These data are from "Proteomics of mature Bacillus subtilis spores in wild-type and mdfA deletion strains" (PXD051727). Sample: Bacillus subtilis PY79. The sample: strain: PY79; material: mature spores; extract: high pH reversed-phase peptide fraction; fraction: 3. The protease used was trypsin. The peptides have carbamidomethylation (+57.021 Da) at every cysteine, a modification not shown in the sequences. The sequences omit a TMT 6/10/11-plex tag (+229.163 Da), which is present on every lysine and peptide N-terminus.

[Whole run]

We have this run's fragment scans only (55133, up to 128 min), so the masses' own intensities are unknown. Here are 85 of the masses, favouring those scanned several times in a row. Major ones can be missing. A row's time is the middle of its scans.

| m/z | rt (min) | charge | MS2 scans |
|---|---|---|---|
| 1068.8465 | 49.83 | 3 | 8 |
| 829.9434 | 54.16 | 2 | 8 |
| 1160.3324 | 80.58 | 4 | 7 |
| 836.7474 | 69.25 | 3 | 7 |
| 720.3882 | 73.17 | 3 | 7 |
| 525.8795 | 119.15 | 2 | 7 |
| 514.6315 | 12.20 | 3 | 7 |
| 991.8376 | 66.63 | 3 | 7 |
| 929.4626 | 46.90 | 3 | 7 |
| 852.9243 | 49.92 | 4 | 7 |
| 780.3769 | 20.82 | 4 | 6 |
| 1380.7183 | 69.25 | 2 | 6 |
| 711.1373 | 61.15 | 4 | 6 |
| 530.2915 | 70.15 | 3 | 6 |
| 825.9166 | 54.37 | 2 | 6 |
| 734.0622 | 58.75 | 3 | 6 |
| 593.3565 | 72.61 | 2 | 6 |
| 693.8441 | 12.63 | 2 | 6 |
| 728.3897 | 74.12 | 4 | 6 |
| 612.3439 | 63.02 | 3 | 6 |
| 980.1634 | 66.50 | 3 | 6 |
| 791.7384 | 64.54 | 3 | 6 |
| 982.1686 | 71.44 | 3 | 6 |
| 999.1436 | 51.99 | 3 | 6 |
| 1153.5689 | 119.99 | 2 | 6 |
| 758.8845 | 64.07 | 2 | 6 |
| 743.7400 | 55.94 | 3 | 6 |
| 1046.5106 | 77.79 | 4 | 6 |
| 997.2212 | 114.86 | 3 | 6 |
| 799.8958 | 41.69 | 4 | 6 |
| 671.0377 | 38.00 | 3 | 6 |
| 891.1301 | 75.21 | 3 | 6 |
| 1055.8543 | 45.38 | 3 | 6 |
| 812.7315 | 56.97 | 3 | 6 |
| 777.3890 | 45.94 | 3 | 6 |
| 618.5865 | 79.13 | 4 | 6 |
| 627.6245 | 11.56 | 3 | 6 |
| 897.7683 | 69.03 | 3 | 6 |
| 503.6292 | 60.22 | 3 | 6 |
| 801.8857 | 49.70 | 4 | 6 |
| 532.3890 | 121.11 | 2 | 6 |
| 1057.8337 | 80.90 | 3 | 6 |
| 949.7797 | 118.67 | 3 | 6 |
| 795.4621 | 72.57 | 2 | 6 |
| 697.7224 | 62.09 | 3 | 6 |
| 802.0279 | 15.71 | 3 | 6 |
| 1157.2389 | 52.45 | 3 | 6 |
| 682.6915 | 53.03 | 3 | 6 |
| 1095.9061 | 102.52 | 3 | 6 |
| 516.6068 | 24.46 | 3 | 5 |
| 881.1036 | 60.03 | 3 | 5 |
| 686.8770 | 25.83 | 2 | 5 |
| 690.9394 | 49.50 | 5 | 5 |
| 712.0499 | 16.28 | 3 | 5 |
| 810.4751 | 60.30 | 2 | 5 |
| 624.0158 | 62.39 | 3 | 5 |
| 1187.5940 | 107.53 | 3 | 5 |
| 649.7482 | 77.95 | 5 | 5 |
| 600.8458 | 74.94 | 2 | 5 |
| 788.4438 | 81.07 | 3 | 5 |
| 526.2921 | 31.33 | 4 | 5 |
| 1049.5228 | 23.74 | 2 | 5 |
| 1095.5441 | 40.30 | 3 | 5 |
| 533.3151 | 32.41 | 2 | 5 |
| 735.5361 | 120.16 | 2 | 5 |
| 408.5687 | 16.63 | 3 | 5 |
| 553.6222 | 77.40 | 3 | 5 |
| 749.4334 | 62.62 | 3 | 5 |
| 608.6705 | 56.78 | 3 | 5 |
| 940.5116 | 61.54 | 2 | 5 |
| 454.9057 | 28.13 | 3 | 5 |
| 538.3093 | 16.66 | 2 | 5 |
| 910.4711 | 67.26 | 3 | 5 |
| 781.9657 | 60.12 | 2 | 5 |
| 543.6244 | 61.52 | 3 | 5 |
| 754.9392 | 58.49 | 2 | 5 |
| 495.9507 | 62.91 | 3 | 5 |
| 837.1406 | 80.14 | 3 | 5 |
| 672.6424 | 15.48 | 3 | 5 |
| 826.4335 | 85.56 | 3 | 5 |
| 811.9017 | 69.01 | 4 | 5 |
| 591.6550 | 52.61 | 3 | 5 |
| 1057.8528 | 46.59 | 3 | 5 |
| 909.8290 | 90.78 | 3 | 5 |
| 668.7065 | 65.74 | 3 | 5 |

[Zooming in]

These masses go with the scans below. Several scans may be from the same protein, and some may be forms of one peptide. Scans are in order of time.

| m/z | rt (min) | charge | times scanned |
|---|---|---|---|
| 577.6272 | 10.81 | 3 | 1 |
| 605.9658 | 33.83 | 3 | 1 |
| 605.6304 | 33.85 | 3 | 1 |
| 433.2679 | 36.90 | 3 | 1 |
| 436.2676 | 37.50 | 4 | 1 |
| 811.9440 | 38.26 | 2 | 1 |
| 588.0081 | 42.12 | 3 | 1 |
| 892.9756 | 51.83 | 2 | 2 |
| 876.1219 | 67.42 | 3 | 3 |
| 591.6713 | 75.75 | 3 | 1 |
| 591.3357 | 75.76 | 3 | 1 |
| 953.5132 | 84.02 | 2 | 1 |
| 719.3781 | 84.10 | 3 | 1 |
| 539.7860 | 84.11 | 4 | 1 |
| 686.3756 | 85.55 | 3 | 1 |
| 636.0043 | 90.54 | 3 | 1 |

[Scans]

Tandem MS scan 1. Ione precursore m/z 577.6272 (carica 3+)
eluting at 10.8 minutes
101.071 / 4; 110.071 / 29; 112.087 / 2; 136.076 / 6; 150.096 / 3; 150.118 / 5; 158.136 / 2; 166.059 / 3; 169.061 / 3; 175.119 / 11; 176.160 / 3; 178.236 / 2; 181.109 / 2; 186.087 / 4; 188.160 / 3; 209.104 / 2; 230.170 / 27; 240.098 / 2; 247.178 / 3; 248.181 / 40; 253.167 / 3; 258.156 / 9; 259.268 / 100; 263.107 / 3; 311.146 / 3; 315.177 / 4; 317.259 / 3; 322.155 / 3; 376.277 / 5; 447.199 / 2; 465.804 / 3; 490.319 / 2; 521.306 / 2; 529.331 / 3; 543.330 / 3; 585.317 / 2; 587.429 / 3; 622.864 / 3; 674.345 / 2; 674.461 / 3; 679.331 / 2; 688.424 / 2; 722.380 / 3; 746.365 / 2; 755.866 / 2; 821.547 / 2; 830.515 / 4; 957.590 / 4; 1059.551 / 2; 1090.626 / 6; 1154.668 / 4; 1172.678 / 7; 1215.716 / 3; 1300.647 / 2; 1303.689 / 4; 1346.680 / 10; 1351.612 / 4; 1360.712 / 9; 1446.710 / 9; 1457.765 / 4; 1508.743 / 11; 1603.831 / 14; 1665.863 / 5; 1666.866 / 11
Candidate: unidentified

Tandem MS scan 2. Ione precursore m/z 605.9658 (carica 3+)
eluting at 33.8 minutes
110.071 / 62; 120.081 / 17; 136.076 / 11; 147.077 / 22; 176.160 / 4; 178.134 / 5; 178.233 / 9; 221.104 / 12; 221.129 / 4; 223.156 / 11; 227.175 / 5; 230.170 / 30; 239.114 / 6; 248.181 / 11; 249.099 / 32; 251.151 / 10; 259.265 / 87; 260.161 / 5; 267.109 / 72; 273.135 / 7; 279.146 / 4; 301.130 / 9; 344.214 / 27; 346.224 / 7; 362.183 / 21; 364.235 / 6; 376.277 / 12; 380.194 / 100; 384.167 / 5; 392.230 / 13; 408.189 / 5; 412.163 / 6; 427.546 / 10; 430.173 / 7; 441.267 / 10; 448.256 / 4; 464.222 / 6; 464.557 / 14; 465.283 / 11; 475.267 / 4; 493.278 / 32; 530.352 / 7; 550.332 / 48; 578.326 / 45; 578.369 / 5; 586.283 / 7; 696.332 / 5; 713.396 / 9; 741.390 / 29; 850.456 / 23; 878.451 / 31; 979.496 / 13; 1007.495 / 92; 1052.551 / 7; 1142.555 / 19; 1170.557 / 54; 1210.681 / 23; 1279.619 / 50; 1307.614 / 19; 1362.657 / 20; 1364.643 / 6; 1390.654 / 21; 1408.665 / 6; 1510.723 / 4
Candidate: NPHYHEYHTFIQ at M+1 (99%)
Source protein: Anti-sigma-F factor Fin (fin, P37553)
Annotation:
110.071 / 62 "immonium H"; 120.081 / 17 "immonium F"; 136.076 / 11 "immonium Y"; 147.077 / 22 "y1"; 176.160 / 4 "?"; 178.134 / 5 "?"; 178.233 / 9 "?"; 221.104 / 12 "?"; 221.129 / 4 "?"; 223.156 / 11 "?"; 227.175 / 5 "?"; 230.170 / 30 "tag ion"; 239.114 / 6 "?"; 248.181 / 11 "?"; 249.099 / 32 "?"; 251.151 / 10 "?"; 259.265 / 87 "?"; 260.161 / 5 "y2"; 267.109 / 72 "?"; 273.135 / 7 "?"; 279.146 / 4 "?"; 301.130 / 9 "?"; 344.214 / 27 "b1"; 346.224 / 7 "?"; 362.183 / 21 "?"; 364.235 / 6 "?"; 376.277 / 12 "?"; 380.194 / 100 "?"; 384.167 / 5 "?"; 392.230 / 13 "?"; 408.189 / 5 "?"; 412.163 / 6 "internal YHE-H2O"; 427.546 / 10 "?"; 430.173 / 7 "internal YHE"; 441.267 / 10 "b2"; 448.256 / 4 "?"; 464.222 / 6 "?"; 464.557 / 14 "?"; 465.283 / 11 "?"; 475.267 / 4 "?"; 493.278 / 32 "?"; 530.352 / 7 "?"; 550.332 / 48 "a3"; 578.326 / 45 "b3"; 578.369 / 5 "?"; 586.283 / 7 "?"; 696.332 / 5 "?"; 713.396 / 9 "a4"; 741.390 / 29 "b4"; 850.456 / 23 "a5"; 878.451 / 31 "b5"; 979.496 / 13 "a6"; 1007.495 / 92 "b6"; 1052.551 / 7 "?"; 1142.555 / 19 "a7"; 1170.557 / 54 "b7"; 1210.681 / 23 "?"; 1279.619 / 50 "a8"; 1307.614 / 19 "b8"; 1362.657 / 20 "?"; 1364.643 / 6 "?"; 1390.654 / 21 "b9-H2O"; 1408.665 / 6 "b9"; 1510.723 / 4 "?"

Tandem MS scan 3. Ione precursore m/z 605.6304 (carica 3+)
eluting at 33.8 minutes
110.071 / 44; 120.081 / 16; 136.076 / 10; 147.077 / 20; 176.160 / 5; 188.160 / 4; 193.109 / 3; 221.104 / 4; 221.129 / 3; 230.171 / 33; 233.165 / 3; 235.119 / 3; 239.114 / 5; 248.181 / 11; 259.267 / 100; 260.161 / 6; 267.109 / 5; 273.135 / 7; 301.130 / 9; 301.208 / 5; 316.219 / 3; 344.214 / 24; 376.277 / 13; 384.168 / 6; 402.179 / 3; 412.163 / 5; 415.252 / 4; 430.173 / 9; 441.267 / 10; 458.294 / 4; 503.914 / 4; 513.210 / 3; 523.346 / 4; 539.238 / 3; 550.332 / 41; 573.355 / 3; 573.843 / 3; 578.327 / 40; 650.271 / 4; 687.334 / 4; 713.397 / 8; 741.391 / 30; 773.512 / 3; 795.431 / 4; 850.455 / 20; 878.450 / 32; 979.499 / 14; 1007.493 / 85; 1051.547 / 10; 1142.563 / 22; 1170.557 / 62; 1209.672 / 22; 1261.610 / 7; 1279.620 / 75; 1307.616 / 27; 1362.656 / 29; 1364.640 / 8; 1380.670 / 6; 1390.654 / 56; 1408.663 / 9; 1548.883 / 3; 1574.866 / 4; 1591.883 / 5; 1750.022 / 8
Candidate: NPHYHEYHTFIQ (99%)
Source protein: Anti-sigma-F factor Fin (fin, P37553)
Annotation:
110.071 / 44 "immonium H"; 120.081 / 16 "immonium F"; 136.076 / 10 "immonium Y"; 147.077 / 20 "y1"; 176.160 / 5 "?"; 188.160 / 4 "?"; 193.109 / 3 "?"; 221.104 / 4 "internal HT-H2O"; 221.129 / 3 "?"; 230.171 / 33 "tag ion"; 233.165 / 3 "?"; 235.119 / 3 "internal PH"; 239.114 / 5 "internal HT"; 248.181 / 11 "?"; 259.267 / 100 "?"; 260.161 / 6 "y2"; 267.109 / 5 "internal HE"; 273.135 / 7 "internal HY-CO"; 301.130 / 9 "internal HY"; 301.208 / 5 "?"; 316.219 / 3 "a1"; 344.214 / 24 "b1"; 376.277 / 13 "?"; 384.168 / 6 "internal YHT-H2O"; 402.179 / 3 "internal YHT"; 412.163 / 5 "internal YHE-H2O"; 415.252 / 4 "?"; 430.173 / 9 "internal YHE"; 441.267 / 10 "b2"; 458.294 / 4 "?"; 503.914 / 4 "?"; 513.210 / 3 "?"; 523.346 / 4 "?"; 539.238 / 3 "?"; 550.332 / 41 "a3"; 573.355 / 3 "?"; 573.843 / 3 "?"; 578.327 / 40 "b3"; 650.271 / 4 "?"; 687.334 / 4 "?"; 713.397 / 8 "a4"; 741.391 / 30 "b4"; 773.512 / 3 "?"; 795.431 / 4 "?"; 850.455 / 20 "a5"; 878.450 / 32 "b5"; 979.499 / 14 "a6"; 1007.493 / 85 "b6"; 1051.547 / 10 "?"; 1142.563 / 22 "a7"; 1170.557 / 62 "b7"; 1209.672 / 22 "?"; 1261.610 / 7 "?"; 1279.620 / 75 "a8"; 1307.616 / 27 "b8"; 1362.656 / 29 "?"; 1364.640 / 8 "?"; 1380.670 / 6 "a9"; 1390.654 / 56 "b9-H2O"; 1408.663 / 9 "b9"; 1548.883 / 3 "?"; 1574.866 / 4 "?"; 1591.883 / 5 "?"; 1750.022 / 8 "?"

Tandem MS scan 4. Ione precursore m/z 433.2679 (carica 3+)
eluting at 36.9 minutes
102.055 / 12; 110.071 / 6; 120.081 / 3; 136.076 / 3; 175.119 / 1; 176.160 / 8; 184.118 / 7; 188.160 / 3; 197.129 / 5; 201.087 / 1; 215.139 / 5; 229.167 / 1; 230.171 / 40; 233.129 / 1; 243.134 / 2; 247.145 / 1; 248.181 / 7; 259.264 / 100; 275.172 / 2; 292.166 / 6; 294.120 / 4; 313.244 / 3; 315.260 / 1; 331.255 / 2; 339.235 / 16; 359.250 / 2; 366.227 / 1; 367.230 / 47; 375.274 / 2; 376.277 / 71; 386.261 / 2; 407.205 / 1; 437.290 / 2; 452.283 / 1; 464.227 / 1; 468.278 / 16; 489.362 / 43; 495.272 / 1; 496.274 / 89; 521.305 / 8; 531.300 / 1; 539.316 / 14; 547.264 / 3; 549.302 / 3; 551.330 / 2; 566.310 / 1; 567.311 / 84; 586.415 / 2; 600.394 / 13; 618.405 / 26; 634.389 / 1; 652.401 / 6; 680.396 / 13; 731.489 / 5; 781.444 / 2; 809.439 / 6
Candidate: HEALELK (65%); else HELAELK (5%)
Annotation (top candidate):
102.055 / 12 "immonium E"; 110.071 / 6 "immonium H"; 120.081 / 3 "?"; 136.076 / 3 "?"; 175.119 / 1 "?"; 176.160 / 8 "?"; 184.118 / 7 "b1++"; 188.160 / 3 "?"; 197.129 / 5 "?"; 201.087 / 1 "internal EA"; 215.139 / 5 "internal LE-CO"; 229.167 / 1 "?"; 230.171 / 40 "tag ion"; 233.129 / 1 "?"; 243.134 / 2 "internal LE"; 247.145 / 1 "?"; 248.181 / 7 "?"; 259.264 / 100 "?"; 275.172 / 2 "?"; 292.166 / 6 "?"; 294.120 / 4 "?"; 313.244 / 3 "?"; 315.260 / 1 "?"; 331.255 / 2 "?"; 339.235 / 16 "a1"; 359.250 / 2 "y1-NH3"; 366.227 / 1 "?"; 367.230 / 47 "b1"; 375.274 / 2 "?"; 376.277 / 71 "y1"; 386.261 / 2 "?"; 407.205 / 1 "?"; 437.290 / 2 "?"; 452.283 / 1 "?"; 464.227 / 1 "?"; 468.278 / 16 "a2"; 489.362 / 43 "y2"; 495.272 / 1 "?"; 496.274 / 89 "b2"; 521.305 / 8 "?"; 531.300 / 1 "?"; 539.316 / 14 "a3"; 547.264 / 3 "?"; 549.302 / 3 "b3-H2O"; 551.330 / 2 "?"; 566.310 / 1 "?"; 567.311 / 84 "b3"; 586.415 / 2 "?"; 600.394 / 13 "y3-H2O"; 618.405 / 26 "y3"; 634.389 / 1 "?"; 652.401 / 6 "a4"; 680.396 / 13 "b4"; 731.489 / 5 "y4"; 781.444 / 2 "a5"; 809.439 / 6 "b5"

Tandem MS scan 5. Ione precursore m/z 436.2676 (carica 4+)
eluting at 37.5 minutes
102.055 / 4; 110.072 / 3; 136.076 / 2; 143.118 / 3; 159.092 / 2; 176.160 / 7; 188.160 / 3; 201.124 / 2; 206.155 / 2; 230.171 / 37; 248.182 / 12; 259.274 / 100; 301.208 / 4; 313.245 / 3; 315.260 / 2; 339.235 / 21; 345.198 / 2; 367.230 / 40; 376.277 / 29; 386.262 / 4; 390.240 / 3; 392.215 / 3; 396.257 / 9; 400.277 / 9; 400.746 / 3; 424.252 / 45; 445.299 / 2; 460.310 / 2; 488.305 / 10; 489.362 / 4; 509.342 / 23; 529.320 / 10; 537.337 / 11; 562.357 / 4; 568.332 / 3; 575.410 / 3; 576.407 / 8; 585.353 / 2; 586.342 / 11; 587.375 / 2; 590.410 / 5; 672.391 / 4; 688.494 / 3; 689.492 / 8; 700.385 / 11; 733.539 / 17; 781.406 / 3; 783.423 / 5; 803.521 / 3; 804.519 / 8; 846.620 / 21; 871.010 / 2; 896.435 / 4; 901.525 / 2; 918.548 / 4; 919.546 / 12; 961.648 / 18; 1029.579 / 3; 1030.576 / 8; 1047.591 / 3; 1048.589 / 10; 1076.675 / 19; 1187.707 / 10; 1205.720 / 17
Candidate: HGLEDDIKK (99%)
Source protein: Bifunctional homocysteine S-methyltransferase/5,10-methylenetetrahydrofolate reductase (yitJ, O06745)
Annotation:
102.055 / 4 "immonium E"; 110.072 / 3 "immonium H"; 136.076 / 2 "?"; 143.118 / 3 "?"; 159.092 / 2 "?"; 176.160 / 7 "?"; 188.160 / 3 "?"; 201.124 / 2 "?"; 206.155 / 2 "?"; 230.171 / 37 "tag ion"; 248.182 / 12 "?"; 259.274 / 100 "?"; 301.208 / 4 "?"; 313.245 / 3 "?"; 315.260 / 2 "?"; 339.235 / 21 "a1"; 345.198 / 2 "?"; 367.230 / 40 "b1"; 376.277 / 29 "y1"; 386.262 / 4 "?"; 390.240 / 3 "?"; 392.215 / 3 "?"; 396.257 / 9 "a2"; 400.277 / 9 "?"; 400.746 / 3 "?"; 424.252 / 45 "b2"; 445.299 / 2 "?"; 460.310 / 2 "?"; 488.305 / 10 "?"; 489.362 / 4 "?"; 509.342 / 23 "a3"; 529.320 / 10 "?"; 537.337 / 11 "b3"; 562.357 / 4 "?"; 568.332 / 3 "?"; 575.410 / 3 "?"; 576.407 / 8 "?"; 585.353 / 2 "?"; 586.342 / 11 "?"; 587.375 / 2 "?"; 590.410 / 5 "?"; 672.391 / 4 "?"; 688.494 / 3 "?"; 689.492 / 8 "?"; 700.385 / 11 "?"; 733.539 / 17 "y2"; 781.406 / 3 "b5"; 783.423 / 5 "?"; 803.521 / 3 "?"; 804.519 / 8 "?"; 846.620 / 21 "y3"; 871.010 / 2 "?"; 896.435 / 4 "b6"; 901.525 / 2 "?"; 918.548 / 4 "?"; 919.546 / 12 "?"; 961.648 / 18 "y4"; 1029.579 / 3 "?"; 1030.576 / 8 "?"; 1047.591 / 3 "?"; 1048.589 / 10 "?"; 1076.675 / 19 "y5"; 1187.707 / 10 "y6-H2O"; 1205.720 / 17 "y6"

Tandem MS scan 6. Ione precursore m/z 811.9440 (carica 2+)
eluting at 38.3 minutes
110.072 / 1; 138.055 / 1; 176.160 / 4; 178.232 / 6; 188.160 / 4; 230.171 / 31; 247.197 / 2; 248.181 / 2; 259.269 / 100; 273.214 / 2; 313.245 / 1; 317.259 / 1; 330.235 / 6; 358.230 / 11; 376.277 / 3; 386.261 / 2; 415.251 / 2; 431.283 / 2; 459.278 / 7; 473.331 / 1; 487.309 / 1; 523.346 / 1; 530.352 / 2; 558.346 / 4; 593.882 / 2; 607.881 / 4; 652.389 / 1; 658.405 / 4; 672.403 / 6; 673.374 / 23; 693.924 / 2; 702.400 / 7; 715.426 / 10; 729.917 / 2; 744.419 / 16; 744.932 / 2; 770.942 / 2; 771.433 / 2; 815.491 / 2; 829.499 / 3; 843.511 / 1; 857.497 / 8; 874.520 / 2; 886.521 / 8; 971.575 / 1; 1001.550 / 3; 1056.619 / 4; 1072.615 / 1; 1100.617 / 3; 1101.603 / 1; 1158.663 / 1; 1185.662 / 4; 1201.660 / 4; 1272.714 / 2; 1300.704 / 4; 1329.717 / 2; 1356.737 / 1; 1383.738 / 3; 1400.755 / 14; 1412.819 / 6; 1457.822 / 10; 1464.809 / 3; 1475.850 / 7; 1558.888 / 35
Candidate: QTVDAIKENM(ox) (99%)
Source protein: Putative aminopeptidase YtoP (ytoP, O34924)
Annotation:
110.072 / 1 "?"; 138.055 / 1 "?"; 176.160 / 4 "?"; 178.232 / 6 "?"; 188.160 / 4 "?"; 230.171 / 31 "tag ion"; 247.197 / 2 "?"; 248.181 / 2 "?"; 259.269 / 100 "?"; 273.214 / 2 "?"; 313.245 / 1 "?"; 317.259 / 1 "?"; 330.235 / 6 "a1"; 358.230 / 11 "b1"; 376.277 / 3 "?"; 386.261 / 2 "?"; 415.251 / 2 "?"; 431.283 / 2 "a2"; 459.278 / 7 "b2"; 473.331 / 1 "?"; 487.309 / 1 "?"; 523.346 / 1 "?"; 530.352 / 2 "a3"; 558.346 / 4 "b3"; 593.882 / 2 "?"; 607.881 / 4 "b7++"; 652.389 / 1 "?"; 658.405 / 4 "?"; 672.403 / 6 "b8++"; 673.374 / 23 "b4"; 693.924 / 2 "?"; 702.400 / 7 "y4-CH4SO"; 715.426 / 10 "?"; 729.917 / 2 "?"; 744.419 / 16 "b5"; 744.932 / 2 "?"; 770.942 / 2 "?"; 771.433 / 2 "?"; 815.491 / 2 "y5-CH4SO"; 829.499 / 3 "a6"; 843.511 / 1 "?"; 857.497 / 8 "b6"; 874.520 / 2 "?"; 886.521 / 8 "y6-CH4SO"; 971.575 / 1 "?"; 1001.550 / 3 "y7-CH4SO"; 1056.619 / 4 "?"; 1072.615 / 1 "?"; 1100.617 / 3 "y8-CH4SO"; 1101.603 / 1 "?"; 1158.663 / 1 "?"; 1185.662 / 4 "?"; 1201.660 / 4 "y9-CH4SO"; 1272.714 / 2 "?"; 1300.704 / 4 "?"; 1329.717 / 2 "?"; 1356.737 / 1 "?"; 1383.738 / 3 "?"; 1400.755 / 14 "?"; 1412.819 / 6 "?"; 1457.822 / 10 "?"; 1464.809 / 3 "?"; 1475.850 / 7 "?"; 1558.888 / 35 "?"

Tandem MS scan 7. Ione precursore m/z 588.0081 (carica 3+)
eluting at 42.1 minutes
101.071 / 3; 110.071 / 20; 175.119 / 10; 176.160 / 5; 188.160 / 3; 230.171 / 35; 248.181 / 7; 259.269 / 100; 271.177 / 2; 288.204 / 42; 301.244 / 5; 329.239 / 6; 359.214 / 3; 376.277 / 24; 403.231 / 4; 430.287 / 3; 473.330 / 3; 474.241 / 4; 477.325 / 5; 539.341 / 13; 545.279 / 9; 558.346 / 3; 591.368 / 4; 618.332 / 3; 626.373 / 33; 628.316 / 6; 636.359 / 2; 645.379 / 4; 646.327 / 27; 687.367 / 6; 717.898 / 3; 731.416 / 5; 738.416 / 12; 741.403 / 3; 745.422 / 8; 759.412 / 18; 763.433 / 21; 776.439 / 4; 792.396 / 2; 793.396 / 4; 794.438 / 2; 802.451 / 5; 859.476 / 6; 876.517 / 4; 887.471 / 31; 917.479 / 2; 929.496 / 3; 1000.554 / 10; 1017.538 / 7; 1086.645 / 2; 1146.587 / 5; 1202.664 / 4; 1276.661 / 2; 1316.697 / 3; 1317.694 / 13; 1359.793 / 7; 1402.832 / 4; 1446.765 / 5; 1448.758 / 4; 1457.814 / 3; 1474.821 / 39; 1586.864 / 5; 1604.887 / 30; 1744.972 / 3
Candidate: VTQSLEKDDIR (99%)
Source protein: Anti-sigma F factor antagonist (spoIIAA, P10727)
Annotation:
101.071 / 3 "immonium Q"; 110.071 / 20 "?"; 175.119 / 10 "y1"; 176.160 / 5 "?"; 188.160 / 3 "?"; 230.171 / 35 "tag ion"; 248.181 / 7 "?"; 259.269 / 100 "?"; 271.177 / 2 "y2-NH3"; 288.204 / 42 "y2"; 301.244 / 5 "a1"; 329.239 / 6 "b1"; 359.214 / 3 "?"; 376.277 / 24 "?"; 403.231 / 4 "y3"; 430.287 / 3 "b2"; 473.330 / 3 "?"; 474.241 / 4 "?"; 477.325 / 5 "?"; 539.341 / 13 "?"; 545.279 / 9 "?"; 558.346 / 3 "b3"; 591.368 / 4 "?"; 618.332 / 3 "?"; 626.373 / 33 "?"; 628.316 / 6 "?"; 636.359 / 2 "?"; 645.379 / 4 "b4"; 646.327 / 27 "?"; 687.367 / 6 "?"; 717.898 / 3 "?"; 731.416 / 5 "?"; 738.416 / 12 "?"; 741.403 / 3 "?"; 745.422 / 8 "?"; 759.412 / 18 "?"; 763.433 / 21 "?"; 776.439 / 4 "?"; 792.396 / 2 "?"; 793.396 / 4 "?"; 794.438 / 2 "?"; 802.451 / 5 "?"; 859.476 / 6 "?"; 876.517 / 4 "?"; 887.471 / 31 "?"; 917.479 / 2 "?"; 929.496 / 3 "?"; 1000.554 / 10 "?"; 1017.538 / 7 "?"; 1086.645 / 2 "?"; 1146.587 / 5 "?"; 1202.664 / 4 "?"; 1276.661 / 2 "?"; 1316.697 / 3 "?"; 1317.694 / 13 "?"; 1359.793 / 7 "b8"; 1402.832 / 4 "?"; 1446.765 / 5 "?"; 1448.758 / 4 "?"; 1457.814 / 3 "?"; 1474.821 / 39 "b9"; 1586.864 / 5 "?"; 1604.887 / 30 "?"; 1744.972 / 3 "?"

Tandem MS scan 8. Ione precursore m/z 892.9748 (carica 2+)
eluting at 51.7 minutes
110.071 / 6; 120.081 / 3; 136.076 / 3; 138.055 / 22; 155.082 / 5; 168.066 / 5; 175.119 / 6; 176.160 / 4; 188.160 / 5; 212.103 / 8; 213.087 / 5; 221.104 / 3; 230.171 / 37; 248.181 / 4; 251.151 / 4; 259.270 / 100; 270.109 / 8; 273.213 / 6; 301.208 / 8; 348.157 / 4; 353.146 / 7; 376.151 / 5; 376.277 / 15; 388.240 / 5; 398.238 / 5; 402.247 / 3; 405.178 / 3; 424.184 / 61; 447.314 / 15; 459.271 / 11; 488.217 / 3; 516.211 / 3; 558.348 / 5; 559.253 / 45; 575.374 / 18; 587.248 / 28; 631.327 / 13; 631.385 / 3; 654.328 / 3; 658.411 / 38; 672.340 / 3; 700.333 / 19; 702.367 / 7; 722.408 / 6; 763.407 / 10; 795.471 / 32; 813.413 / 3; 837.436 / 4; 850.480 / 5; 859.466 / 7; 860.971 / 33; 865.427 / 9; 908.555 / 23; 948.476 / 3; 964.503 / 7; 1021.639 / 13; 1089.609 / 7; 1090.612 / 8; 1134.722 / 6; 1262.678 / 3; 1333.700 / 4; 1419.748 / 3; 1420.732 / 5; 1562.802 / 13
Candidate: ASAGDAYVLGTM(ox)GGIR at M+1 (80%)
Source protein: Bifunctional homocysteine S-methyltransferase/5,10-methylenetetrahydrofolate reductase (yitJ, O06745), if the peptide is right
Annotation:
110.071 / 6 "?"; 120.081 / 3 "?"; 136.076 / 3 "immonium Y"; 138.055 / 22 "?"; 155.082 / 5 "?"; 168.066 / 5 "?"; 175.119 / 6 "y1"; 176.160 / 4 "?"; 188.160 / 5 "?"; 212.103 / 8 "?"; 213.087 / 5 "?"; 221.104 / 3 "?"; 230.171 / 37 "tag ion"; 248.181 / 4 "?"; 251.151 / 4 "?"; 259.270 / 100 "?"; 270.109 / 8 "?"; 273.213 / 6 "a1"; 301.208 / 8 "b1"; 348.157 / 4 "?"; 353.146 / 7 "?"; 376.151 / 5 "?"; 376.277 / 15 "?"; 388.240 / 5 "b2"; 398.238 / 5 "?"; 402.247 / 3 "y4"; 405.178 / 3 "?"; 424.184 / 61 "?"; 447.314 / 15 "?"; 459.271 / 11 "?"; 488.217 / 3 "?"; 516.211 / 3 "?"; 558.348 / 5 "?"; 559.253 / 45 "?"; 575.374 / 18 "?"; 587.248 / 28 "?"; 631.327 / 13 "b5"; 631.385 / 3 "?"; 654.328 / 3 "y13-H2O++"; 658.411 / 38 "?"; 672.340 / 3 "?"; 700.333 / 19 "?"; 702.367 / 7 "b6"; 722.408 / 6 "?"; 763.407 / 10 "?"; 795.471 / 32 "?"; 813.413 / 3 "?"; 837.436 / 4 "a7"; 850.480 / 5 "?"; 859.466 / 7 "?"; 860.971 / 33 "?"; 865.427 / 9 "b7"; 908.555 / 23 "?"; 948.476 / 3 "?"; 964.503 / 7 "b8"; 1021.639 / 13 "?"; 1089.609 / 7 "y11-CH4SO"; 1090.612 / 8 "y11-CH4SO isotope"; 1134.722 / 6 "?"; 1262.678 / 3 "?"; 1333.700 / 4 "?"; 1419.748 / 3 "?"; 1420.732 / 5 "?"; 1562.802 / 13 "?"

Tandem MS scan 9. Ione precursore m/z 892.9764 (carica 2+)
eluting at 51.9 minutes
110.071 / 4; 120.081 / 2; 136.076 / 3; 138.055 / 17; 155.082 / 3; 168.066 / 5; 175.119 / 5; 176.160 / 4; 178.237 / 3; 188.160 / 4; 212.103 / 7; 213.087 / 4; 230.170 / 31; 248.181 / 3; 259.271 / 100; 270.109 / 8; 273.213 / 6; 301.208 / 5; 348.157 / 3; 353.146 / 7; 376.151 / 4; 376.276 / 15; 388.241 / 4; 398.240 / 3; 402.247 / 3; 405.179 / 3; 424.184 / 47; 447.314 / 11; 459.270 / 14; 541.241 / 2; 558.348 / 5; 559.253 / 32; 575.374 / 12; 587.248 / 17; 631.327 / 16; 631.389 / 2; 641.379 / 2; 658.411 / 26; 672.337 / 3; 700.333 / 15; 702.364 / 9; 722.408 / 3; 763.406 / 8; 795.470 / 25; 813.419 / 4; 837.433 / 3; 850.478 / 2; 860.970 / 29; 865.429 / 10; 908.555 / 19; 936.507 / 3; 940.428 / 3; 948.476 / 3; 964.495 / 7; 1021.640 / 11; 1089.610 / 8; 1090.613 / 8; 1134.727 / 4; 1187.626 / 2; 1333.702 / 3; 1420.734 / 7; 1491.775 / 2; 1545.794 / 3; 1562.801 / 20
Candidate: ASAGDAYVLGTM(ox)GGIR at M+1 (85%)
Source protein: Bifunctional homocysteine S-methyltransferase/5,10-methylenetetrahydrofolate reductase (yitJ, O06745)
Annotation:
110.071 / 4 "?"; 120.081 / 2 "?"; 136.076 / 3 "immonium Y"; 138.055 / 17 "?"; 155.082 / 3 "?"; 168.066 / 5 "?"; 175.119 / 5 "y1"; 176.160 / 4 "?"; 178.237 / 3 "?"; 188.160 / 4 "?"; 212.103 / 7 "?"; 213.087 / 4 "?"; 230.170 / 31 "tag ion"; 248.181 / 3 "?"; 259.271 / 100 "?"; 270.109 / 8 "?"; 273.213 / 6 "a1"; 301.208 / 5 "b1"; 348.157 / 3 "?"; 353.146 / 7 "?"; 376.151 / 4 "?"; 376.276 / 15 "?"; 388.241 / 4 "b2"; 398.240 / 3 "?"; 402.247 / 3 "y4"; 405.179 / 3 "?"; 424.184 / 47 "?"; 447.314 / 11 "?"; 459.270 / 14 "?"; 541.241 / 2 "?"; 558.348 / 5 "?"; 559.253 / 32 "?"; 575.374 / 12 "?"; 587.248 / 17 "?"; 631.327 / 16 "b5"; 631.389 / 2 "?"; 641.379 / 2 "?"; 658.411 / 26 "?"; 672.337 / 3 "?"; 700.333 / 15 "?"; 702.364 / 9 "b6"; 722.408 / 3 "?"; 763.406 / 8 "?"; 795.470 / 25 "?"; 813.419 / 4 "?"; 837.433 / 3 "a7"; 850.478 / 2 "?"; 860.970 / 29 "?"; 865.429 / 10 "b7"; 908.555 / 19 "?"; 936.507 / 3 "a8"; 940.428 / 3 "?"; 948.476 / 3 "?"; 964.495 / 7 "b8"; 1021.640 / 11 "?"; 1089.610 / 8 "y11-CH4SO"; 1090.613 / 8 "y11-CH4SO isotope"; 1134.727 / 4 "?"; 1187.626 / 2 "?"; 1333.702 / 3 "?"; 1420.734 / 7 "?"; 1491.775 / 2 "?"; 1545.794 / 3 "?"; 1562.801 / 20 "?"

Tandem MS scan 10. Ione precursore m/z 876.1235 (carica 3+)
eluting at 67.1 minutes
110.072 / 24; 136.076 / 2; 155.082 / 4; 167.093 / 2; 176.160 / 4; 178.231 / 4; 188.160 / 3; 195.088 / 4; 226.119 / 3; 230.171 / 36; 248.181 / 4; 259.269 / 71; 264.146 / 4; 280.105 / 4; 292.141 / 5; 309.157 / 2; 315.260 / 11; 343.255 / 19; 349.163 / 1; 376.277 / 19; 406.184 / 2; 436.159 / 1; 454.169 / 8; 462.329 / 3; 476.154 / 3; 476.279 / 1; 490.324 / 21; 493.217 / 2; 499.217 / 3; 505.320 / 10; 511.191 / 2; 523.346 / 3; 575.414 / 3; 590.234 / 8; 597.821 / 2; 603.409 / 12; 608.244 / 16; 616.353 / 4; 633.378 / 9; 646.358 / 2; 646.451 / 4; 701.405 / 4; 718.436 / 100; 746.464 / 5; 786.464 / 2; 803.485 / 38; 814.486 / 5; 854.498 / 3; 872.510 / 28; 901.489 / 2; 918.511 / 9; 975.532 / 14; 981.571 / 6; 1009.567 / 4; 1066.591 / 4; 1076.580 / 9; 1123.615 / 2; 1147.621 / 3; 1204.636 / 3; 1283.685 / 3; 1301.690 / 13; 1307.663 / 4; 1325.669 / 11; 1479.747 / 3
Candidate: unidentified

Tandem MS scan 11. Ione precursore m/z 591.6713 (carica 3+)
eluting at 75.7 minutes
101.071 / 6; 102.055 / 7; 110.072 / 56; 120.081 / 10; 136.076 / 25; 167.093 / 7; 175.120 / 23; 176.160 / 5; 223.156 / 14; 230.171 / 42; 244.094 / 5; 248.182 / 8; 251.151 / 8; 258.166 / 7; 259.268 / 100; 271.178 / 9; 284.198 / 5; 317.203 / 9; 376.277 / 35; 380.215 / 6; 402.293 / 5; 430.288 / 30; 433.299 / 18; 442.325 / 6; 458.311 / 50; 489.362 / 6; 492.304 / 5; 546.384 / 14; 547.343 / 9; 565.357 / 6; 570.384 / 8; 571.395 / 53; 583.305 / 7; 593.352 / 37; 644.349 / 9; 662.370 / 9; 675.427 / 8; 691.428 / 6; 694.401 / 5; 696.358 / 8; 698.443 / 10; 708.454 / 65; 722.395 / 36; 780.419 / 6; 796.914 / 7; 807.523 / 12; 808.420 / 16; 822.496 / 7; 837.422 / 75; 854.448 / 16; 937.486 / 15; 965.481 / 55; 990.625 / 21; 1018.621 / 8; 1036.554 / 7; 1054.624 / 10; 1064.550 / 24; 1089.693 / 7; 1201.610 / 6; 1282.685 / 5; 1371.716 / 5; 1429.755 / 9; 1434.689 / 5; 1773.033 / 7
Candidate: SLYEDQVHIGIIR at M+1 (99%)
Source protein: Uncharacterized HTH-type transcriptional regulator YkuM (ykuM, O34827)
Annotation:
101.071 / 6 "immonium Q"; 102.055 / 7 "immonium E"; 110.072 / 56 "immonium H"; 120.081 / 10 "?"; 136.076 / 25 "immonium Y"; 167.093 / 7 "?"; 175.120 / 23 "y1"; 176.160 / 5 "?"; 223.156 / 14 "internal HI-CO"; 230.171 / 42 "tag ion"; 244.094 / 5 "internal DQ"; 248.182 / 8 "?"; 251.151 / 8 "internal HI"; 258.166 / 7 "?"; 259.268 / 100 "?"; 271.178 / 9 "y2-NH3"; 284.198 / 5 "internal IGI"; 317.203 / 9 "b1"; 376.277 / 35 "?"; 380.215 / 6 "?"; 402.293 / 5 "a2"; 430.288 / 30 "b2"; 433.299 / 18 "?"; 442.325 / 6 "?"; 458.311 / 50 "y4"; 489.362 / 6 "?"; 492.304 / 5 "?"; 546.384 / 14 "?"; 547.343 / 9 "?"; 565.357 / 6 "a3"; 570.384 / 8 "?"; 571.395 / 53 "y5"; 583.305 / 7 "?"; 593.352 / 37 "b3"; 644.349 / 9 "?"; 662.370 / 9 "?"; 675.427 / 8 "?"; 691.428 / 6 "y6-NH3"; 694.401 / 5 "a4"; 696.358 / 8 "?"; 698.443 / 10 "?"; 708.454 / 65 "y6"; 722.395 / 36 "b4"; 780.419 / 6 "?"; 796.914 / 7 "?"; 807.523 / 12 "y7"; 808.420 / 16 "?"; 822.496 / 7 "?"; 837.422 / 75 "b5"; 854.448 / 16 "?"; 937.486 / 15 "a6"; 965.481 / 55 "b6"; 990.625 / 21 "?"; 1018.621 / 8 "?"; 1036.554 / 7 "a7"; 1054.624 / 10 "?"; 1064.550 / 24 "b7"; 1089.693 / 7 "?"; 1201.610 / 6 "b8"; 1282.685 / 5 "?"; 1371.716 / 5 "b10"; 1429.755 / 9 "?"; 1434.689 / 5 "?"; 1773.033 / 7 "?"

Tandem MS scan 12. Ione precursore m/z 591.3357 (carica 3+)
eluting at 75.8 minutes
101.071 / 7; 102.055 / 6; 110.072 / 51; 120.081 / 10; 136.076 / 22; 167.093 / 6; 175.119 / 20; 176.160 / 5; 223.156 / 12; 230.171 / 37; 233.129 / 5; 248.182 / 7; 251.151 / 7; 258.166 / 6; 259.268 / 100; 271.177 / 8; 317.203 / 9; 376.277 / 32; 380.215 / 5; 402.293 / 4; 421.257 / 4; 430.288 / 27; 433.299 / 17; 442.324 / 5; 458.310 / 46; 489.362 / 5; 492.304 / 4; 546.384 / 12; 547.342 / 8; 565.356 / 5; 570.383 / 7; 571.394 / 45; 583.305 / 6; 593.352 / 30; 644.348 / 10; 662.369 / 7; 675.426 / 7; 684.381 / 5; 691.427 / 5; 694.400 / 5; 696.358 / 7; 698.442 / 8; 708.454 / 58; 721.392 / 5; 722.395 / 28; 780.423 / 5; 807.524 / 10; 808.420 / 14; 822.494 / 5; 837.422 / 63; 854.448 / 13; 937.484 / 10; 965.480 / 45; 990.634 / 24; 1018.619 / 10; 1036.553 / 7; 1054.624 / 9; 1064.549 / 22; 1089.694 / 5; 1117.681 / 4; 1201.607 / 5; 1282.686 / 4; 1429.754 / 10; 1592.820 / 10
Candidate: SLYEDQVHIGIIR (99%)
Source protein: Uncharacterized HTH-type transcriptional regulator YkuM (ykuM, O34827)
Annotation:
101.071 / 7 "immonium Q"; 102.055 / 6 "immonium E"; 110.072 / 51 "immonium H"; 120.081 / 10 "?"; 136.076 / 22 "immonium Y"; 167.093 / 6 "?"; 175.119 / 20 "y1"; 176.160 / 5 "?"; 223.156 / 12 "internal HI-CO"; 230.171 / 37 "tag ion"; 233.129 / 5 "?"; 248.182 / 7 "?"; 251.151 / 7 "internal HI"; 258.166 / 6 "?"; 259.268 / 100 "?"; 271.177 / 8 "y2-NH3"; 317.203 / 9 "b1"; 376.277 / 32 "?"; 380.215 / 5 "?"; 402.293 / 4 "a2"; 421.257 / 4 "internal HIGI"; 430.288 / 27 "b2"; 433.299 / 17 "?"; 442.324 / 5 "?"; 458.310 / 46 "y4"; 489.362 / 5 "?"; 492.304 / 4 "?"; 546.384 / 12 "?"; 547.342 / 8 "?"; 565.356 / 5 "a3"; 570.383 / 7 "?"; 571.394 / 45 "y5"; 583.305 / 6 "?"; 593.352 / 30 "b3"; 644.348 / 10 "?"; 662.369 / 7 "?"; 675.426 / 7 "?"; 684.381 / 5 "?"; 691.427 / 5 "y6-NH3"; 694.400 / 5 "a4"; 696.358 / 7 "?"; 698.442 / 8 "?"; 708.454 / 58 "y6"; 721.392 / 5 "?"; 722.395 / 28 "b4"; 780.423 / 5 "?"; 807.524 / 10 "y7"; 808.420 / 14 "?"; 822.494 / 5 "?"; 837.422 / 63 "b5"; 854.448 / 13 "?"; 937.484 / 10 "a6"; 965.480 / 45 "b6"; 990.634 / 24 "?"; 1018.619 / 10 "?"; 1036.553 / 7 "a7"; 1054.624 / 9 "?"; 1064.549 / 22 "b7"; 1089.694 / 5 "?"; 1117.681 / 4 "?"; 1201.607 / 5 "b8"; 1282.686 / 4 "?"; 1429.754 / 10 "?"; 1592.820 / 10 "?"

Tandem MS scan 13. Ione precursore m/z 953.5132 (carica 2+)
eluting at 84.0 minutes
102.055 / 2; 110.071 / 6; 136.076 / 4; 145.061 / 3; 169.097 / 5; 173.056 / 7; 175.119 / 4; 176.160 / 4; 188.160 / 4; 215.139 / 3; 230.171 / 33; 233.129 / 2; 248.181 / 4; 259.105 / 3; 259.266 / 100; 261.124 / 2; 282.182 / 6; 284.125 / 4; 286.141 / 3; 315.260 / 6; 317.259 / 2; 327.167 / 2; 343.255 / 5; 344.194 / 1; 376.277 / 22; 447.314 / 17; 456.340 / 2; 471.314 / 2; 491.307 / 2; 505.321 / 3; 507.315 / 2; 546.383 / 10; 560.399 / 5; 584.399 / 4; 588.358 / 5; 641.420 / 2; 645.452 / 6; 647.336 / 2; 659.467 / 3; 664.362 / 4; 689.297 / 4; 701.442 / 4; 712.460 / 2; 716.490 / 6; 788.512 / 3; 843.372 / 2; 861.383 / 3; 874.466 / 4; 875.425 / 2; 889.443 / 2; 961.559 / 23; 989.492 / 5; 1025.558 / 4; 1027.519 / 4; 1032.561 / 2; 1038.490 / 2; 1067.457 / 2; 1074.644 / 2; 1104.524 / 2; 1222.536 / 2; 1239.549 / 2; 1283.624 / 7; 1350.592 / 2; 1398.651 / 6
Candidate: IIQFAN(deam)DVTLEQER (80%)
Source protein: Uncharacterized HTH-type transcriptional regulator YkuM (ykuM, O34827), if the peptide is right
Annotation:
102.055 / 2 "immonium E"; 110.071 / 6 "?"; 136.076 / 4 "?"; 145.061 / 3 "?"; 169.097 / 5 "?"; 173.056 / 7 "?"; 175.119 / 4 "y1"; 176.160 / 4 "?"; 188.160 / 4 "?"; 215.139 / 3 "?"; 230.171 / 33 "tag ion"; 233.129 / 2 "?"; 248.181 / 4 "?"; 259.105 / 3 "?"; 259.266 / 100 "?"; 261.124 / 2 "?"; 282.182 / 6 "?"; 284.125 / 4 "?"; 286.141 / 3 "?"; 315.260 / 6 "a1"; 317.259 / 2 "?"; 327.167 / 2 "?"; 343.255 / 5 "b1"; 344.194 / 1 "?"; 376.277 / 22 "?"; 447.314 / 17 "?"; 456.340 / 2 "b2"; 471.314 / 2 "?"; 491.307 / 2 "?"; 505.321 / 3 "?"; 507.315 / 2 "?"; 546.383 / 10 "?"; 560.399 / 5 "?"; 584.399 / 4 "b3"; 588.358 / 5 "?"; 641.420 / 2 "?"; 645.452 / 6 "?"; 647.336 / 2 "?"; 659.467 / 3 "?"; 664.362 / 4 "?"; 689.297 / 4 "?"; 701.442 / 4 "?"; 712.460 / 2 "?"; 716.490 / 6 "?"; 788.512 / 3 "?"; 843.372 / 2 "?"; 861.383 / 3 "?"; 874.466 / 4 "y7"; 875.425 / 2 "?"; 889.443 / 2 "?"; 961.559 / 23 "?"; 989.492 / 5 "y8"; 1025.558 / 4 "?"; 1027.519 / 4 "?"; 1032.561 / 2 "b7"; 1038.490 / 2 "?"; 1067.457 / 2 "?"; 1074.644 / 2 "?"; 1104.524 / 2 "y9"; 1222.536 / 2 "?"; 1239.549 / 2 "?"; 1283.624 / 7 "?"; 1350.592 / 2 "?"; 1398.651 / 6 "?"

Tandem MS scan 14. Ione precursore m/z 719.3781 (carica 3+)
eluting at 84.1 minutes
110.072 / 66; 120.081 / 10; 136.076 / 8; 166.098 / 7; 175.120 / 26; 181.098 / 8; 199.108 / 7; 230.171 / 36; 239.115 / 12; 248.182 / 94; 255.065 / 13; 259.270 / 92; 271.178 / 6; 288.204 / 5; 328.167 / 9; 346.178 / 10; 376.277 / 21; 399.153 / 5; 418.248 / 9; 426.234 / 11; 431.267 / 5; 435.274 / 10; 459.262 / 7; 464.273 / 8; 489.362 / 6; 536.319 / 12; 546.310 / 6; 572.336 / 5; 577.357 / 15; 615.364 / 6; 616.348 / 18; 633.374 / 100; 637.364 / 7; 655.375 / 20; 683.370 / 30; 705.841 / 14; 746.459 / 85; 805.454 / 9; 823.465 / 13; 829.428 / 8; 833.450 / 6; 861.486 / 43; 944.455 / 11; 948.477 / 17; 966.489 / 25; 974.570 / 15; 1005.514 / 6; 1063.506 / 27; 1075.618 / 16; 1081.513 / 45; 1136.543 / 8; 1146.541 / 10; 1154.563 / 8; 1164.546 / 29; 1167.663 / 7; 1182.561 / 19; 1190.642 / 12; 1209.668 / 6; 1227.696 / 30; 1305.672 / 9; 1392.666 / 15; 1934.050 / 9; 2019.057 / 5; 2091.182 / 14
Candidate: HTSQPADDTLDIPTFLR (99%)
Source protein: Cell division protein FtsZ (ftsZ, P17865)
Annotation:
110.072 / 66 "immonium H"; 120.081 / 10 "immonium F"; 136.076 / 8 "?"; 166.098 / 7 "?"; 175.120 / 26 "y1"; 181.098 / 8 "internal PT-H2O"; 199.108 / 7 "internal PT"; 230.171 / 36 "tag ion"; 239.115 / 12 "?"; 248.182 / 94 "?"; 255.065 / 13 "?"; 259.270 / 92 "?"; 271.178 / 6 "y2-NH3"; 288.204 / 5 "y2"; 328.167 / 9 "internal PTF-H2O"; 346.178 / 10 "internal PTF"; 376.277 / 21 "?"; 399.153 / 5 "internal PADD"; 418.248 / 9 "y3-NH3"; 426.234 / 11 "b6++"; 431.267 / 5 "?"; 435.274 / 10 "y3"; 459.262 / 7 "internal IPTF"; 464.273 / 8 "?"; 489.362 / 6 "?"; 536.319 / 12 "y4"; 546.310 / 6 "?"; 572.336 / 5 "?"; 577.357 / 15 "?"; 615.364 / 6 "y5-H2O"; 616.348 / 18 "y5-NH3"; 633.374 / 100 "y5"; 637.364 / 7 "?"; 655.375 / 20 "a4"; 683.370 / 30 "b4"; 705.841 / 14 "b11++"; 746.459 / 85 "y6"; 805.454 / 9 "?"; 823.465 / 13 "?"; 829.428 / 8 "?"; 833.450 / 6 "b6-H2O"; 861.486 / 43 "y7"; 944.455 / 11 "?"; 948.477 / 17 "b7-H2O"; 966.489 / 25 "b7"; 974.570 / 15 "y8"; 1005.514 / 6 "?"; 1063.506 / 27 "b8-H2O"; 1075.618 / 16 "y9"; 1081.513 / 45 "b8"; 1136.543 / 8 "?"; 1146.541 / 10 "?"; 1154.563 / 8 "a9"; 1164.546 / 29 "b9-H2O"; 1167.663 / 7 "?"; 1182.561 / 19 "b9"; 1190.642 / 12 "y10"; 1209.668 / 6 "?"; 1227.696 / 30 "?"; 1305.672 / 9 "y11"; 1392.666 / 15 "b11-H2O"; 1934.050 / 9 "?"; 2019.057 / 5 "?"; 2091.182 / 14 "?"

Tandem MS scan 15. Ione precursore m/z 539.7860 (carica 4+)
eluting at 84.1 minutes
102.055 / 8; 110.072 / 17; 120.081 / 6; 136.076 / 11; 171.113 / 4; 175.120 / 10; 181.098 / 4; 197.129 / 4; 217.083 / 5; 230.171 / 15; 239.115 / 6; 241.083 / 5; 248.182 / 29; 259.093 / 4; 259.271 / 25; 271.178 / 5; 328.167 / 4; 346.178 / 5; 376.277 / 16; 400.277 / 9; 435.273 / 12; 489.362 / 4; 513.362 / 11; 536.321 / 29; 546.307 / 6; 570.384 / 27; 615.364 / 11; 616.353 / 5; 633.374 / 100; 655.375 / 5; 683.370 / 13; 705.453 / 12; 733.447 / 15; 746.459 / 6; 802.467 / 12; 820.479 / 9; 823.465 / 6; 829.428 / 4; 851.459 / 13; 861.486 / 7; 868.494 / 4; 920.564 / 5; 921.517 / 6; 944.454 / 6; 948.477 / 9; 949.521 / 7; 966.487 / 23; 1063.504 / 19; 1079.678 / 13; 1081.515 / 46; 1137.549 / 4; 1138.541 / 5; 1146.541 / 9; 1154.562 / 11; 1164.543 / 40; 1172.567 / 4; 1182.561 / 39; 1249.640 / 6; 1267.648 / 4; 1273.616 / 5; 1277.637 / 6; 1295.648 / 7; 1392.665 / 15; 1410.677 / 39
The same neutral mass as scan 14, at another charge and at about the same time. The peaks in common include that scan's b8, b9, y1, y3, y4, y5, y6 and y7.
Candidate: HTSQPADDTLDIPTFLR (99%)
Source protein: Cell division protein FtsZ (ftsZ, P17865)
Annotation:
102.055 / 8 "?"; 110.072 / 17 "immonium H"; 120.081 / 6 "immonium F"; 136.076 / 11 "?"; 171.113 / 4 "?"; 175.120 / 10 "y1"; 181.098 / 4 "?"; 197.129 / 4 "?"; 217.083 / 5 "internal DT"; 230.171 / 15 "tag ion"; 239.115 / 6 "?"; 241.083 / 5 "?"; 248.182 / 29 "?"; 259.093 / 4 "?"; 259.271 / 25 "?"; 271.178 / 5 "y2-NH3"; 328.167 / 4 "internal PTF-H2O"; 346.178 / 5 "internal PTF"; 376.277 / 16 "?"; 400.277 / 9 "?"; 435.273 / 12 "y3"; 489.362 / 4 "?"; 513.362 / 11 "?"; 536.321 / 29 "y4"; 546.307 / 6 "?"; 570.384 / 27 "?"; 615.364 / 11 "y5-H2O"; 616.353 / 5 "y5-NH3"; 633.374 / 100 "y5"; 655.375 / 5 "a4"; 683.370 / 13 "b4"; 705.453 / 12 "?"; 733.447 / 15 "?"; 746.459 / 6 "y6"; 802.467 / 12 "?"; 820.479 / 9 "?"; 823.465 / 6 "a6"; 829.428 / 4 "?"; 851.459 / 13 "b6"; 861.486 / 7 "y7"; 868.494 / 4 "?"; 920.564 / 5 "?"; 921.517 / 6 "?"; 944.454 / 6 "?"; 948.477 / 9 "b7-H2O"; 949.521 / 7 "?"; 966.487 / 23 "b7"; 1063.504 / 19 "b8-H2O"; 1079.678 / 13 "?"; 1081.515 / 46 "b8"; 1137.549 / 4 "?"; 1138.541 / 5 "?"; 1146.541 / 9 "?"; 1154.562 / 11 "a9"; 1164.543 / 40 "b9-H2O"; 1172.567 / 4 "?"; 1182.561 / 39 "b9"; 1249.640 / 6 "?"; 1267.648 / 4 "a10"; 1273.616 / 5 "?"; 1277.637 / 6 "b10-H2O"; 1295.648 / 7 "b10"; 1392.665 / 15 "b11-H2O"; 1410.677 / 39 "b11"

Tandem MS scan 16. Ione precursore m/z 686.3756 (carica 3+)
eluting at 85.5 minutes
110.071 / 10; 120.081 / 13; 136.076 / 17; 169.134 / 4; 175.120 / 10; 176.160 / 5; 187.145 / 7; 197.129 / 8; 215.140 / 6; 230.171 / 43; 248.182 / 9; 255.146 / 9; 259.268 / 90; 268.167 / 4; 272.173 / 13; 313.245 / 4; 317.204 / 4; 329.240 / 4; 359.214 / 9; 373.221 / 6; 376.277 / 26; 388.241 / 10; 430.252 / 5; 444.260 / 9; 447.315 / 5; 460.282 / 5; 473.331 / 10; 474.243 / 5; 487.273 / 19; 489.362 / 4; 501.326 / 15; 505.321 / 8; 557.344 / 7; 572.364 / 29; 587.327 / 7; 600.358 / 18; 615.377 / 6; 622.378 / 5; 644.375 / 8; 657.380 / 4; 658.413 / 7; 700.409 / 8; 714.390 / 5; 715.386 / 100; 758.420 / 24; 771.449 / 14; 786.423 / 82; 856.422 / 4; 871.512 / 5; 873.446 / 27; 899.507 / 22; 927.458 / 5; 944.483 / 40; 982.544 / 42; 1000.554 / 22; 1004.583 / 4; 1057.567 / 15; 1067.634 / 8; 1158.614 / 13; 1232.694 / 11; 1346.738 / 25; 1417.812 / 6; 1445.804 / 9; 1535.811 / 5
Candidate: EAGIDALTLADNSLATPR (99%)
Source protein: Bifunctional homocysteine S-methyltransferase/5,10-methylenetetrahydrofolate reductase (yitJ, O06745)
Annotation:
110.071 / 10 "?"; 120.081 / 13 "?"; 136.076 / 17 "?"; 169.134 / 4 "?"; 175.120 / 10 "y1"; 176.160 / 5 "?"; 187.145 / 7 "internal LT-CO"; 197.129 / 8 "internal LT-H2O"; 215.140 / 6 "internal LT"; 230.171 / 43 "tag ion"; 248.182 / 9 "?"; 255.146 / 9 "y2-NH3"; 259.268 / 90 "?"; 268.167 / 4 "?"; 272.173 / 13 "y2"; 313.245 / 4 "?"; 317.204 / 4 "?"; 329.240 / 4 "?"; 359.214 / 9 "b1"; 373.221 / 6 "y3"; 376.277 / 26 "?"; 388.241 / 10 "?"; 430.252 / 5 "b2"; 444.260 / 9 "y4"; 447.315 / 5 "?"; 460.282 / 5 "?"; 473.331 / 10 "?"; 474.243 / 5 "?"; 487.273 / 19 "b3"; 489.362 / 4 "?"; 501.326 / 15 "?"; 505.321 / 8 "?"; 557.344 / 7 "y5"; 572.364 / 29 "a4"; 587.327 / 7 "?"; 600.358 / 18 "b4"; 615.377 / 6 "?"; 622.378 / 5 "?"; 644.375 / 8 "y6"; 657.380 / 4 "?"; 658.413 / 7 "?"; 700.409 / 8 "?"; 714.390 / 5 "?"; 715.386 / 100 "b5"; 758.420 / 24 "y7"; 771.449 / 14 "?"; 786.423 / 82 "b6"; 856.422 / 4 "y8-NH3"; 871.512 / 5 "a7"; 873.446 / 27 "y8"; 899.507 / 22 "b7"; 927.458 / 5 "y9-NH3"; 944.483 / 40 "y9"; 982.544 / 42 "b8-H2O"; 1000.554 / 22 "b8"; 1004.583 / 4 "?"; 1057.567 / 15 "y10"; 1067.634 / 8 "?"; 1158.614 / 13 "y11"; 1232.694 / 11 "?"; 1346.738 / 25 "?"; 1417.812 / 6 "?"; 1445.804 / 9 "?"; 1535.811 / 5 "?"

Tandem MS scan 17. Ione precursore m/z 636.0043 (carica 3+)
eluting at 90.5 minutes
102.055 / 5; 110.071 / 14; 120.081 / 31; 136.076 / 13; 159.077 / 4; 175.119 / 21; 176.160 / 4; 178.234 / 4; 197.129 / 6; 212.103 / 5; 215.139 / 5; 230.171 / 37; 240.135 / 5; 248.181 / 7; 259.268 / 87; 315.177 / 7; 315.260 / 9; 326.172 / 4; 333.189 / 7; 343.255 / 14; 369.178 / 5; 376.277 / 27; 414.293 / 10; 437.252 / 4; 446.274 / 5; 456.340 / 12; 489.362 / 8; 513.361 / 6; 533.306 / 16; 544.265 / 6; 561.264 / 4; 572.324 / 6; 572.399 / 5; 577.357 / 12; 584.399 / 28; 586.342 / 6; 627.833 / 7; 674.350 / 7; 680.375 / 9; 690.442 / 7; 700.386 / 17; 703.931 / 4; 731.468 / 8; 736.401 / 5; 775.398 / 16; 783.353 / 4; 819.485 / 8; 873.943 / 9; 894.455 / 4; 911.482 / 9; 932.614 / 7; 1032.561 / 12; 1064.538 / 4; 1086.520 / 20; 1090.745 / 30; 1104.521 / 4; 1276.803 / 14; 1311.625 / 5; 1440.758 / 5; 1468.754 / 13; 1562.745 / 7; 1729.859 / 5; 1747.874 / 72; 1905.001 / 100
Candidate: IIQFAN(deam)DVTLEQER (98%)
Source protein: Uncharacterized HTH-type transcriptional regulator YkuM (ykuM, O34827)
Annotation:
102.055 / 5 "immonium E"; 110.071 / 14 "?"; 120.081 / 31 "immonium F"; 136.076 / 13 "?"; 159.077 / 4 "?"; 175.119 / 21 "y1"; 176.160 / 4 "?"; 178.234 / 4 "?"; 197.129 / 6 "?"; 212.103 / 5 "?"; 215.139 / 5 "?"; 230.171 / 37 "tag ion"; 240.135 / 5 "?"; 248.181 / 7 "?"; 259.268 / 87 "?"; 315.177 / 7 "?"; 315.260 / 9 "a1"; 326.172 / 4 "?"; 333.189 / 7 "?"; 343.255 / 14 "b1"; 369.178 / 5 "?"; 376.277 / 27 "?"; 414.293 / 10 "?"; 437.252 / 4 "?"; 446.274 / 5 "?"; 456.340 / 12 "b2"; 489.362 / 8 "?"; 513.361 / 6 "?"; 533.306 / 16 "?"; 544.265 / 6 "?"; 561.264 / 4 "y4"; 572.324 / 6 "?"; 572.399 / 5 "?"; 577.357 / 12 "?"; 584.399 / 28 "b3"; 586.342 / 6 "?"; 627.833 / 7 "?"; 674.350 / 7 "y5"; 680.375 / 9 "?"; 690.442 / 7 "?"; 700.386 / 17 "?"; 703.931 / 4 "?"; 731.468 / 8 "b4"; 736.401 / 5 "?"; 775.398 / 16 "y6"; 783.353 / 4 "?"; 819.485 / 8 "?"; 873.943 / 9 "?"; 894.455 / 4 "?"; 911.482 / 9 "?"; 932.614 / 7 "?"; 1032.561 / 12 "b7"; 1064.538 / 4 "?"; 1086.520 / 20 "y9-H2O"; 1090.745 / 30 "?"; 1104.521 / 4 "y9"; 1276.803 / 14 "?"; 1311.625 / 5 "?"; 1440.758 / 5 "?"; 1468.754 / 13 "?"; 1562.745 / 7 "?"; 1729.859 / 5 "?"; 1747.874 / 72 "?"; 1905.001 / 100 "?"

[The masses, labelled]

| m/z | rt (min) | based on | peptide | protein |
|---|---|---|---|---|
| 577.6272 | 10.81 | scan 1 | not assigned | - |
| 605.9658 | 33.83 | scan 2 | NPHYHEYHTFIQ at M+1 | fin |
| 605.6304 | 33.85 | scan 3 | NPHYHEYHTFIQ | fin |
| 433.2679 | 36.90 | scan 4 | HEALELK (uncertain) | - |
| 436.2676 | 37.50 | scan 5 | HGLEDDIKK | yitJ |
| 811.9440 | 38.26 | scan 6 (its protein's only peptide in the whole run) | QTVDAIKENM(ox) | ytoP (rests on one peptide) |
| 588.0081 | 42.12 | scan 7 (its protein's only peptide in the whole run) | VTQSLEKDDIR | spoIIAA (rests on one peptide) |
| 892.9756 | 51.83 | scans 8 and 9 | ASAGDAYVLGTM(ox)GGIR at M+1 | yitJ |
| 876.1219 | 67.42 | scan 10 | not assigned | - |
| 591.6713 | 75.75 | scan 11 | SLYEDQVHIGIIR at M+1 | ykuM |
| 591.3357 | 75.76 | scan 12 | SLYEDQVHIGIIR | ykuM |
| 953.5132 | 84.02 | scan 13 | IIQFAN(deam)DVTLEQER (uncertain) | ykuM, if the peptide is right |
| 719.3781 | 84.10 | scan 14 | HTSQPADDTLDIPTFLR | ftsZ |
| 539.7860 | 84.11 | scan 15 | HTSQPADDTLDIPTFLR | ftsZ |
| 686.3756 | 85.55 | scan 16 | EAGIDALTLADNSLATPR | yitJ |
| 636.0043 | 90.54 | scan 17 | IIQFAN(deam)DVTLEQER | ykuM |

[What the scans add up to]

- Scans 5, 9 and 16: 3 peptides of Bifunctional homocysteine S-methyltransferase/5,10-methylenetetrahydrofolate reductase (yitJ, O06745). These scans cover residues 72-80, 91-106 and 344-361 of its 612 residues. Scan 8 may belong here too.
- Scans 11, 12 and 17: 2 peptides of Uncharacterized HTH-type transcriptional regulator YkuM (ykuM, O34827). These scans cover residues 64-77 and 135-147 of its 293 residues. Scan 13 may belong here too.